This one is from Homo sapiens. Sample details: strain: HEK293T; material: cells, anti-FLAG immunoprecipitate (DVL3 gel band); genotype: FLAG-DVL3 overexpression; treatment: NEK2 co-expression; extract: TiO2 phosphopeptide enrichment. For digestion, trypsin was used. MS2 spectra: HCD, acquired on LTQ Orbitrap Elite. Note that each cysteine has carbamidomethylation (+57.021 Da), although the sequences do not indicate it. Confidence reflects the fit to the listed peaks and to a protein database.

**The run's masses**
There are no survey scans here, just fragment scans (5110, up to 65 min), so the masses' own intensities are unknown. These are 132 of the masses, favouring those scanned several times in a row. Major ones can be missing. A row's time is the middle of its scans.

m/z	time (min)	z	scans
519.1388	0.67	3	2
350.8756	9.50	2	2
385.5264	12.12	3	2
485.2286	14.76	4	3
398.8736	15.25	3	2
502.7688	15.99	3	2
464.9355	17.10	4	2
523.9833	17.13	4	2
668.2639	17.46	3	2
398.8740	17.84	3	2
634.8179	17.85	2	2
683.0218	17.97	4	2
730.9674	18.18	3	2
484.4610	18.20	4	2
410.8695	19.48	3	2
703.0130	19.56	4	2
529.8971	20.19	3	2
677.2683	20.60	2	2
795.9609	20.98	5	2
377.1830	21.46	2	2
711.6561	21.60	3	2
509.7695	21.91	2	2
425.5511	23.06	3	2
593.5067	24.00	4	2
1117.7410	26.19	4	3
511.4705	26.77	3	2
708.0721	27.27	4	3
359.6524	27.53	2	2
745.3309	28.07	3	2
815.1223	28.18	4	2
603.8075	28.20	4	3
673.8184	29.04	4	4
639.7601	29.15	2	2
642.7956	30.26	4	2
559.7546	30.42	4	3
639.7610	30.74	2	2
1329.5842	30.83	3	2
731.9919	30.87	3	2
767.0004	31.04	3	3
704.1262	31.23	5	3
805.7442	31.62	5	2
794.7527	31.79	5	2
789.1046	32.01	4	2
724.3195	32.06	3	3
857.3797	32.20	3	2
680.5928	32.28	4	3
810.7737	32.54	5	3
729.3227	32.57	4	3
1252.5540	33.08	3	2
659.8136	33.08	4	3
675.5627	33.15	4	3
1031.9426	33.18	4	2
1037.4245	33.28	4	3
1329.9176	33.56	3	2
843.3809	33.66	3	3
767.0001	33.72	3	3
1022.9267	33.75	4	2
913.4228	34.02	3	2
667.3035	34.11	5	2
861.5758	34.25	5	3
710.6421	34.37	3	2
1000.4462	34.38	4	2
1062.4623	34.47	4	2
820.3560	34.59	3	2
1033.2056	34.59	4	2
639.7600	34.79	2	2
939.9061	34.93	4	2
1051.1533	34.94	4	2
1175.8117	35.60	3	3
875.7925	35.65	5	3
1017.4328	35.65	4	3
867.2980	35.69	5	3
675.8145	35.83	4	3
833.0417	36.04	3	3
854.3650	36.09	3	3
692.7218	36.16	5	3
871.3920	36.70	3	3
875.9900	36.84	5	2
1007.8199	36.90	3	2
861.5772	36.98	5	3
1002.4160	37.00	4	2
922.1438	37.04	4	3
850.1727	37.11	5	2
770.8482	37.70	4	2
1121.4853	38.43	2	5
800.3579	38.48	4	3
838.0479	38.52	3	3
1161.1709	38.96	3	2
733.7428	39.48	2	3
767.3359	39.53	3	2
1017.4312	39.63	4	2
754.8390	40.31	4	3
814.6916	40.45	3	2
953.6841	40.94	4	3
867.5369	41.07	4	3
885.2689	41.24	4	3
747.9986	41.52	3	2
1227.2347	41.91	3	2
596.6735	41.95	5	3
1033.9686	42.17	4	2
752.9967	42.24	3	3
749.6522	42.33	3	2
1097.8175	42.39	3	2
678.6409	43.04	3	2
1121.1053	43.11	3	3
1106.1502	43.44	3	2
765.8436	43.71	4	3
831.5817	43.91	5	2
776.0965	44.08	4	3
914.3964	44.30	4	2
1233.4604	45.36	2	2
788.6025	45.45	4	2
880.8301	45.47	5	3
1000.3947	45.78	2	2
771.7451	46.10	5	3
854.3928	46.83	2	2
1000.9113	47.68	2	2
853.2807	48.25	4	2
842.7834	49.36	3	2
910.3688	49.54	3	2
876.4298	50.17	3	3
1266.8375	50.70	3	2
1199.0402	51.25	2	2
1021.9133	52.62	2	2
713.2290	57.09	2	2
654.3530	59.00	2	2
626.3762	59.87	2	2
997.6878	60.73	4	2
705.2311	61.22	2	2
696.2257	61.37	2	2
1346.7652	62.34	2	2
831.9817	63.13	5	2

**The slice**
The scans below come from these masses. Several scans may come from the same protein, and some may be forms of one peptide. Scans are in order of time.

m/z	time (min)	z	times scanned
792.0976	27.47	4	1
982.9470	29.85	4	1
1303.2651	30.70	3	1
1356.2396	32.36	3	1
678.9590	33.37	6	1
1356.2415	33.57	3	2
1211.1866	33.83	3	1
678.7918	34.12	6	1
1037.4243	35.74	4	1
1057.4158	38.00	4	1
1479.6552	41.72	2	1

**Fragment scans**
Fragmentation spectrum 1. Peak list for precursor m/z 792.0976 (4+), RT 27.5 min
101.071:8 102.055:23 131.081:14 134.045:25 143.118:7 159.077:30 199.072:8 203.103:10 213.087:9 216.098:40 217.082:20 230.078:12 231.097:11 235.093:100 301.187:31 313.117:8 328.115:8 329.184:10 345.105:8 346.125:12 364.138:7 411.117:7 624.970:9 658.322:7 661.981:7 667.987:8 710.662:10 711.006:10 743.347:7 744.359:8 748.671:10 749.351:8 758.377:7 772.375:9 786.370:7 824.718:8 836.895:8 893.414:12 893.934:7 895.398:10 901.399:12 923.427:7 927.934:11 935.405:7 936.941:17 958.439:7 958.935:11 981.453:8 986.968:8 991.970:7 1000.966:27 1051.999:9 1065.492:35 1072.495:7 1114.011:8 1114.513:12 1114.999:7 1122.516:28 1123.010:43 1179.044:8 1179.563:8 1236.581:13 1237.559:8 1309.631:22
Peptide candidates:
  TGGIGDSRPPSFHPHAGGGSQENLDNDTETD: 0.99
Annotation:
101.07	Imm-Q
102.06	Imm-E
131.08	a2
134.05	y1
159.08	b2
203.10	internal TE-CO
213.09	internal TE-H2O
216.10	b3
217.08	y2-H2O
230.08	internal DN
231.10	internal TE
235.09	y2
301.19	a4
329.18	b4
345.11	internal DND
346.13	y3-H2O
364.14	y3
624.97	b20+++
710.66	b22+++
744.36	b8
748.67	b23+++
772.38	b15++
786.37	b24+++
824.72	b25+++
893.41	b19++
927.93	b20-H2O++
936.94	b20++
991.97	b21-H2O++
1000.97	b21++
1065.49	b22++
1114.01	b23-NH3++
1114.51	b23-NH3++ 13C
1122.52	b23++
1123.01	b23++ 13C
1179.04	b24++
1236.58	b25++
1309.63	b13

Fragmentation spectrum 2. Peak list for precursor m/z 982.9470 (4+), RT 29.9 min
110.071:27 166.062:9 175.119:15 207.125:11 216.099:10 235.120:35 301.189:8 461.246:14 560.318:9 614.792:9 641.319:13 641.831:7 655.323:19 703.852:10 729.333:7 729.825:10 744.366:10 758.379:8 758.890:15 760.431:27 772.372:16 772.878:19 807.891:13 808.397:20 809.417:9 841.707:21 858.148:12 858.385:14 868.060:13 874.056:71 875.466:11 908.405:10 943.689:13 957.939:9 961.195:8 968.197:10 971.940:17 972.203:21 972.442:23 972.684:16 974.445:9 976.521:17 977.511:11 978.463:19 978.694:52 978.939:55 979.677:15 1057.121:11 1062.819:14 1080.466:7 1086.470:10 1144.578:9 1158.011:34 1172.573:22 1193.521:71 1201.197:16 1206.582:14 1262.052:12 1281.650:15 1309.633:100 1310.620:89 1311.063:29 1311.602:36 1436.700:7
Peptide candidates:
  TGGIGDSRPPSFHPHAGGGSQENLDNDTETDSLVSAQR and a sodium ion in place of a proton (+21.982 Da), position not fixed by the fragments: 0.40
Annotation:
110.07	Imm-H
175.12	y1
207.13	internal HP-CO
216.10	b3
235.12	internal HP
461.25	y4
560.32	y5
655.32	b13++
703.85	b14++
744.37	b8
760.43	y7
772.37	b15++
772.88	b15++ 13C
807.89	b16++
808.40	b16++ 13C
841.71	y24+++
874.06	y25+++
875.47	y8
908.41	b27+++
976.52	y9
978.46	precursor-H2O++++
978.69	precursor-NH3++++
978.94	precursor-NH3++++ 13C
1057.12	b31+++
1144.58	a12
1158.01	y22++
1172.57	b12
1193.52	y23++
1206.58	y11
1262.05	y24++
1309.63	b13

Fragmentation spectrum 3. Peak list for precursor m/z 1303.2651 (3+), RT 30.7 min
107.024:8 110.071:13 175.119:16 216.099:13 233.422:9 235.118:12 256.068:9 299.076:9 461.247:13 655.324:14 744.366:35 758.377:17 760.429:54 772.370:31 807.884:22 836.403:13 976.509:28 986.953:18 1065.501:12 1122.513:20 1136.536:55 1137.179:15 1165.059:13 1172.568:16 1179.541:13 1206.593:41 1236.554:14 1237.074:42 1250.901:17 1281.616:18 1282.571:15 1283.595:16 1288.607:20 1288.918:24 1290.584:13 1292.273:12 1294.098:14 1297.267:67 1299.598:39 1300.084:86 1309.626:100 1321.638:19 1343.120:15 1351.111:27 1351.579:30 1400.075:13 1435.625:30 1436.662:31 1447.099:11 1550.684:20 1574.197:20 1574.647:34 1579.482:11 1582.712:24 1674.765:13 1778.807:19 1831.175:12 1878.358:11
Against scan 1, the neutral mass is about 742.41 Da heavier. Shared peaks include scan 1's b3, b8, b13, b15++, b22++, b23++ and b25++.
Peptide candidates:
  TGGIGDSRPPSFHPHAGGGSQENLDN[+0.9840]DTETDSLVSAQR: 0.60
  TGGIGDSRPPSFHPHAGGGSQENLDNDTETDSLVSAQR via the M+1 peak: 0.25
Annotation, assuming the first:
110.07	Imm-H
175.12	y1
216.10	b3
235.12	internal HP
461.25	y4
655.32	b13++
744.37	b8
760.43	y7
772.37	b15++
807.88	b16++
836.40	b17++
976.51	y9
1065.50	b22++
1122.51	b23++
1172.57	b12
1206.59	y11
1236.55	b25++
1294.10	b26++
1297.27	precursor-H2O+++
1300.08	y25++
1309.63	b13
1321.64	y12
1351.58	b27++
1436.66	y13
1574.20	y30-NH3++
1574.65	b31++
1582.71	y30++
1674.77	b33++
1778.81	y16

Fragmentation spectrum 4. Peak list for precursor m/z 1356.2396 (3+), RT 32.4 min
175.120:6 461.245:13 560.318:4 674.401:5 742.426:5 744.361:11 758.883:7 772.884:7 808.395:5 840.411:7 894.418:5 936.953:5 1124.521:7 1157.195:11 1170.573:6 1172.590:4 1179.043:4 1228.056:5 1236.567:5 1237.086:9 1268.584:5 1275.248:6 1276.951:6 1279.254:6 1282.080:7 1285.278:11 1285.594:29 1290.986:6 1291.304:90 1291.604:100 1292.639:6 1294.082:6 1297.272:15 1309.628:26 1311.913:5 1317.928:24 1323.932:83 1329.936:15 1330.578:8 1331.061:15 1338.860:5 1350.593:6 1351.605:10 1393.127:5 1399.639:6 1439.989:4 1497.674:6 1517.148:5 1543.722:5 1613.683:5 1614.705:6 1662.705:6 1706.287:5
Peptide candidates:
  TGGIGDSRPPSFHPHAGGGSQENLDNDT[+79.9663]ETDS[+79.9663]LVSAQR: 0.50
  TGGIGDSRPPSFHPHAGGGSQENLDNDTET[+79.9663]DS[+79.9663]LVSAQR: 0.30
  TGGIGDSRPPSFHPHAGGGS[+79.9663]QENLDNDTETDS[+79.9663]LVSAQR: 0.05
Same sequence; the site is what is uncertain.
Annotation, assuming the first:
175.12	y1
461.25	y4
560.32	y5
742.43	y7-H3PO4
744.36	b8
840.41	y7
936.95	b20++
1172.59	b12
1179.04	b24++
1228.06	b25-NH3++
1236.57	b25++
1291.60	b13-H2O
1309.63	b13
1330.58	y25-H3PO4++
1350.59	precursor-NH3+++
1543.72	b15
1613.68	y29++

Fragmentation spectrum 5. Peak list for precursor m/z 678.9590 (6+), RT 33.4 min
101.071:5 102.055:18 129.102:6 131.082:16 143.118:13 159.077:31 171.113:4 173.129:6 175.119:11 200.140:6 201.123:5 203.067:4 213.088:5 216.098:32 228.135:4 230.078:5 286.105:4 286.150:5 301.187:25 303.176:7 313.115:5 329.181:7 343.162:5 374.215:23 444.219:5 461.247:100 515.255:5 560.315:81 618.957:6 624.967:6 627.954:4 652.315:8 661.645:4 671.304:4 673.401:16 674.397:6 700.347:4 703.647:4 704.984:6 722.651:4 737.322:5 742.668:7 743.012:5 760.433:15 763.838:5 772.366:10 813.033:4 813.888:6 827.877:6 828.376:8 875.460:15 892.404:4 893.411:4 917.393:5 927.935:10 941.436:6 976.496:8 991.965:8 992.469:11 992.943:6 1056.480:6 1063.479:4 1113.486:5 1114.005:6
Peptide candidates:
  TGGIGDSRPPSFHPHAGGGS[+79.9663]QENLDNDT[+79.9663]ETDSLVSAQR via the M+2 peak: 0.55
  TGGIGDS[+79.9663]RPPSFHPHAGGGSQENLDNDT[+79.9663]ETDSLVSAQR via the M+2 peak: 0.10
  TGGIGDSRPPS[+79.9663]FHPHAGGGSQENLDNDT[+79.9663]ETDSLVSAQR via the M+2 peak: 0.10
  TGGIGDSRPPSFHPHAGGGS[+79.9663]QEN[+0.9840]LDNDT[+79.9663]ETDSLVSAQR via the M+1 peak: 0.10
Annotation, assuming the first:
101.07	Imm-Q
102.06	Imm-E
131.08	a2
143.12	internal GI-CO
159.08	b2
171.11	internal GI
173.13	internal SL-CO
175.12	y1
200.14	internal NL-CO
201.12	internal SL
203.07	internal DS
216.10	b3
228.14	internal NL
230.08	internal DN
286.15	y2-NH3
301.19	a4
303.18	y2
329.18	b4
343.16	internal NLD
374.22	y3
444.22	y4-NH3
461.25	y4
515.26	b15+++
560.32	y5
652.32	y12-H3PO4++
673.40	y6
737.32	b22+++
760.43	y7
772.37	b15++
813.03	b24+++
875.46	y8
927.94	b20-H3PO4++
976.50	y9
991.97	b21-H3PO4++
992.47	b21-H3PO4++ 13C
1056.48	b22-H3PO4++

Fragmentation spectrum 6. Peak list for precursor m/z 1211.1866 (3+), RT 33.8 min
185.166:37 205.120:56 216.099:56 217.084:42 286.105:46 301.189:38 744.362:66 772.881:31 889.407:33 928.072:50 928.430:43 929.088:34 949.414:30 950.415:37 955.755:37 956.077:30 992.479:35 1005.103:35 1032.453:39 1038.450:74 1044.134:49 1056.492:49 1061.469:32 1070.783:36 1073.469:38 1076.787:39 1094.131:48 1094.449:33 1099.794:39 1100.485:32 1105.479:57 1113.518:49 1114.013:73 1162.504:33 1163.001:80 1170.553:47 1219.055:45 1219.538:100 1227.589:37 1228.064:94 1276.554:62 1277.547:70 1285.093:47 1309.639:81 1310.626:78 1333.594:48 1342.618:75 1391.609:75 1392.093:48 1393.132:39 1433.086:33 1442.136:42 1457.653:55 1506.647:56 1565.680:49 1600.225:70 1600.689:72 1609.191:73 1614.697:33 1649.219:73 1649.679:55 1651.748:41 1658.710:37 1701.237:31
Compared with scan 1, the neutral mass is about 466.18 Da heavier. Shared peaks include that scan's b3, b8 and b13.
Peptide candidates:
  TGGIGDSRPPSFHPHAGGGS[+79.9663]QENLDNDTETDSLVS: 0.90
Annotation:
205.12	y2
216.10	b3
744.36	b8
1032.45	b21-NH3++
1056.49	b22-H3PO4++
1105.48	b22++
1113.52	b23-H3PO4++
1114.01	b23-H3PO4++ 13C
1162.50	b23++
1163.00	b23++ 13C
1219.06	b24++
1227.59	b25-H3PO4++
1276.55	b25++
1309.64	b13
1333.59	b26++
1433.09	b28-NH3++
1614.70	y30-H2O++

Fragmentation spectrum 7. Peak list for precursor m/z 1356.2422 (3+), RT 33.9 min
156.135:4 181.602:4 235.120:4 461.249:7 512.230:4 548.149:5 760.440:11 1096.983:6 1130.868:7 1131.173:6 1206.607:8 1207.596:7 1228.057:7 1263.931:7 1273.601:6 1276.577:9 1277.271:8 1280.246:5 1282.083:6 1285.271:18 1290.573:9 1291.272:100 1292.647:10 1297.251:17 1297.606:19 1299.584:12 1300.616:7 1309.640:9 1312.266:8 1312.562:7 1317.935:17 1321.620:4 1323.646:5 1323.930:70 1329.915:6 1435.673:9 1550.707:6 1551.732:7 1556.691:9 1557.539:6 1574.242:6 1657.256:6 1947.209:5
Peptide candidates:
  T[+79.9663]GGIGDSRPPS[+79.9663]FHPHAGGGSQENLDNDTETDSLVSAQR: 0.15
  T[+79.9663]GGIGDS[+79.9663]RPPSFHPHAGGGSQENLDNDTETDSLVSAQR: 0.15
  TGGIGDS[+79.9663]RPPS[+79.9663]FHPHAGGGSQENLDNDTETDSLVSAQR: 0.10
  T[+79.9663]GGIGDSRPPSFHPHAGGGS[+79.9663]QENLDNDTETDSLVSAQR: 0.10
Same sequence; the site is what is uncertain.
Annotation, assuming the first:
461.25	y4
760.44	y7
1206.61	y11
1290.57	y25-H2O++
1299.58	y25++
1321.62	y12
1435.67	y13
1550.71	y14

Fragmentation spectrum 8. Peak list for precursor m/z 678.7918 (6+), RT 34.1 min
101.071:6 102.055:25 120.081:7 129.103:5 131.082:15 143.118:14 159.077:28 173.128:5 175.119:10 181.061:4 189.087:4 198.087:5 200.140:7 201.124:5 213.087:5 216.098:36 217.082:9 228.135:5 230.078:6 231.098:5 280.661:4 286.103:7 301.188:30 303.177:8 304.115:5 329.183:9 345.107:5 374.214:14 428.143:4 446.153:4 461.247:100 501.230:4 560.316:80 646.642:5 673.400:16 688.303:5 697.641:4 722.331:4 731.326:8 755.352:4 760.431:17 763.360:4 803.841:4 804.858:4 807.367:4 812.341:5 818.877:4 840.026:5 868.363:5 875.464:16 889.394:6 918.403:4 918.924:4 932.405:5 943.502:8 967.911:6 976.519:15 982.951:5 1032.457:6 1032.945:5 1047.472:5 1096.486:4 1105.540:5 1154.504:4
Peptide candidates:
  TGGIGDS[+79.9663]RPPSFHPHAGGGS[+79.9663]QENLDNDTETDSLVSAQR via the M+1 peak: 0.35
  TGGIGDSRPPS[+79.9663]FHPHAGGGS[+79.9663]QENLDNDTETDSLVSAQR via the M+1 peak: 0.30
  TGGIGDS[+79.9663]RPPS[+79.9663]FHPHAGGGSQENLDNDTETDSLVSAQR via the M+1 peak: 0.10
Same sequence; the site is what is uncertain.
Annotation, assuming the first:
101.07	Imm-Q
102.06	Imm-E
120.08	Imm-F
131.08	a2
159.08	b2
173.13	internal SL-CO
175.12	y1
189.09	internal DT-CO
198.09	b3-H2O
200.14	internal NL-CO
201.12	internal SL
213.09	internal TE-H2O
216.10	b3
217.08	internal DT
228.14	internal NL
230.08	internal DN
231.10	internal TE
280.66	y5++
286.10	internal TDS-H2O
301.19	a4
303.18	y2
304.12	internal TDS
329.18	b4
345.11	internal DND
374.21	y3
446.15	internal DNDT
461.25	y4
501.23	b6
560.32	y5
673.40	y6
760.43	y7
803.84	b15-NH3++
875.46	y8
967.91	b20-H3PO4++
1105.54	y10

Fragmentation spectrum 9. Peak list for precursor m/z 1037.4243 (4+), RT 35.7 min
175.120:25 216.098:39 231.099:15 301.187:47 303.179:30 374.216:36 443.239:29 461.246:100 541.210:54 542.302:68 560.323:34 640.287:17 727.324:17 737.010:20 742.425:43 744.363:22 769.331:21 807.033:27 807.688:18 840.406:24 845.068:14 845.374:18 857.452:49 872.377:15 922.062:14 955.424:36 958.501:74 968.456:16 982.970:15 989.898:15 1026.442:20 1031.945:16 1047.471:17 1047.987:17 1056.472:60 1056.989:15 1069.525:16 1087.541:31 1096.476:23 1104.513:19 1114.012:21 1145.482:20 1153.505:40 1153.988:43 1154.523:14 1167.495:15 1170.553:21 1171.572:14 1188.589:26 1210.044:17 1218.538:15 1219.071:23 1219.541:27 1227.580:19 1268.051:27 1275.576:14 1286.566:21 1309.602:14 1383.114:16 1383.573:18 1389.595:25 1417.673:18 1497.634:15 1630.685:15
Peptide candidates:
  TGGIGDSRPPS[+79.9663]FHPHAGGGS[+79.9663]QENLDNDTETDSLVS[+79.9663]AQR: 0.70
  TGGIGDSRPPS[+79.9663]FHPHAGGGS[+79.9663]QENLDNDTETDS[+79.9663]LVSAQR: 0.05
  TGGIGDS[+79.9663]RPPSFHPHAGGGS[+79.9663]QENLDNDTETDSLVS[+79.9663]AQR: 0.05
Same sequence; the site is what is uncertain.
Annotation, assuming the first:
175.12	y1
216.10	b3
231.10	internal TE
303.18	y2
374.22	y3
443.24	y4-H3PO4
541.21	y4
542.30	y5-H3PO4
640.29	y5
742.43	y7-H3PO4
744.36	b8
840.41	y7
857.45	y8-H3PO4
872.38	y15++
955.42	y8
958.50	y9-H3PO4
1031.95	b21-H3PO4++
1056.47	y9
1087.54	y10-H3PO4
1096.48	b22-H3PO4++
1153.51	b23-H3PO4++
1167.50	y10-H2O
1188.59	y11-H3PO4
1210.04	b24-H3PO4++
1286.57	y11
1383.57	y12-H2O
1389.60	b13
1417.67	y13-H3PO4
1497.63	y13-H2O
1630.69	y14

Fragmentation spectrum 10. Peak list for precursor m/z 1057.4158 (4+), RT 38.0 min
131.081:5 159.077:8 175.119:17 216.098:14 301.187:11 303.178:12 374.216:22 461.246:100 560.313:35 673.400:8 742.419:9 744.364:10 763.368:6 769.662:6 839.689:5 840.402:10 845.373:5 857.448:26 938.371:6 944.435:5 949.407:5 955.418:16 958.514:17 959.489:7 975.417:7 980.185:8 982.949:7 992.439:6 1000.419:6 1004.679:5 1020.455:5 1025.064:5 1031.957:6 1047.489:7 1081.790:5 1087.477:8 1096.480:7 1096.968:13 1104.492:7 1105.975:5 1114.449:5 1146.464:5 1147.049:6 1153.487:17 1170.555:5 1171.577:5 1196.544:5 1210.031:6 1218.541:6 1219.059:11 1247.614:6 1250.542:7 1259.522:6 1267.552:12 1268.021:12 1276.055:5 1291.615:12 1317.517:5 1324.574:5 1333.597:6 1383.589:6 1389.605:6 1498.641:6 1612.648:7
Against scan 1, the neutral mass is about 1061.27 Da heavier. Shared peaks include that scan's b2, b3 and b8.
Peptide candidates:
  TGGIGDSRPPS[+79.9663]FHPHAGGGS[+79.9663]QENLDNDT[+79.9663]ETDS[+79.9663]LVSAQR: 0.70
  TGGIGDSRPPS[+79.9663]FHPHAGGGS[+79.9663]QENLDNDTET[+79.9663]DS[+79.9663]LVSAQR: 0.20
  TGGIGDS[+79.9663]RPPSFHPHAGGGS[+79.9663]QENLDNDT[+79.9663]ETDS[+79.9663]LVSAQR: 0.05
Same sequence; the site is what is uncertain.
Annotation, assuming the first:
131.08	a2
159.08	b2
175.12	y1
216.10	b3
303.18	y2
374.22	y3
461.25	y4
560.31	y5
673.40	y6
742.42	y7-H3PO4
744.36	b8
763.37	b15-H3PO4++
839.69	b24+++
840.40	y7
857.45	y8-H3PO4
955.42	y8
1031.96	b21-H3PO4++
1096.48	b22-H3PO4++
1153.49	b23-H3PO4++
1210.03	b24-H3PO4++
1267.55	b25-H3PO4++
1291.62	b13-H3PO4
1324.57	b26-H3PO4++
1383.59	y12-H3PO4
1389.61	b13
1612.65	y14-H3PO4

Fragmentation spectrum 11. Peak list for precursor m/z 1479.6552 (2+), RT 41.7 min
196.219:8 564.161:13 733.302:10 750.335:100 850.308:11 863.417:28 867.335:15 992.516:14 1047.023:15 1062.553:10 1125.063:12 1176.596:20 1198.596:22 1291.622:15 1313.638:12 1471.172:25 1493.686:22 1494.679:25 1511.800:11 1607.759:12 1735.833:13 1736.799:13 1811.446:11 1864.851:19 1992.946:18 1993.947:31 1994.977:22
Peptide candidates:
  SMDDDFGVVKEEISDDNAKLPCFNGR: 0.90
Annotation:
564.16	b5
733.30	y6-NH3
750.34	y6
863.42	y7
1062.55	y9
1176.60	y10
1291.62	y11
1493.69	y13
1494.68	y13 13C
1864.85	y16
1992.95	y17
1993.95	y17 13C

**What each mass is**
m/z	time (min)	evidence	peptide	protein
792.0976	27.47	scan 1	TGGIGDSRPPSFHPHAGGGSQENLDNDTETD	DVL3
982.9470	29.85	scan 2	TGGIGDSRPPSFHPHAGGGSQENLDNDTETDSLVSAQR plus a sodium ion in place of a proton (+21.982 Da), site not determined (only a guess)	DVL3, if the peptide is right
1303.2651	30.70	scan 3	TGGIGDSRPPSFHPHAGGGSQENLDN[+0.9840]DTETDSLVSAQR (uncertain)	DVL3, if the peptide is right
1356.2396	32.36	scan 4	TGGIGDSRPPSFHPHAGGGSQENLDNDT[+79.9663]ETDS[+79.9663]LVSAQR (site uncertain)	DVL3
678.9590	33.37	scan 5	TGGIGDSRPPSFHPHAGGGS[+79.9663]QENLDNDT[+79.9663]ETDSLVSAQR via the M+2 peak (modification uncertain)	DVL3
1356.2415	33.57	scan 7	T[+79.9663]GGIGDSRPPS[+79.9663]FHPHAGGGSQENLDNDTETDSLVSAQR (only a guess)	DVL3, if the peptide is right
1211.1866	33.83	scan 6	TGGIGDSRPPSFHPHAGGGS[+79.9663]QENLDNDTETDSLVS	DVL3
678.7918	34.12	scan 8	TGGIGDS[+79.9663]RPPSFHPHAGGGS[+79.9663]QENLDNDTETDSLVSAQR via the M+1 peak (only a guess)	DVL3, if the peptide is right
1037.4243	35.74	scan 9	TGGIGDSRPPS[+79.9663]FHPHAGGGS[+79.9663]QENLDNDTETDSLVS[+79.9663]AQR (site uncertain)	DVL3
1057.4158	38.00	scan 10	TGGIGDSRPPS[+79.9663]FHPHAGGGS[+79.9663]QENLDNDT[+79.9663]ETDS[+79.9663]LVSAQR (site uncertain)	DVL3
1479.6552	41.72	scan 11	SMDDDFGVVKEEISDDNAKLPCFNGR	DVL3

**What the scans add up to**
- Scans 1, 4, 5, 6, 9, 10 and 11: 4 peptides of Segment polarity protein dishevelled homolog DVL-3 (DVL3, Q92997). These scans cover residues 48-73 and 106-143 of its 716 residues. Scans 2, 3, 7 and 8 may belong here too.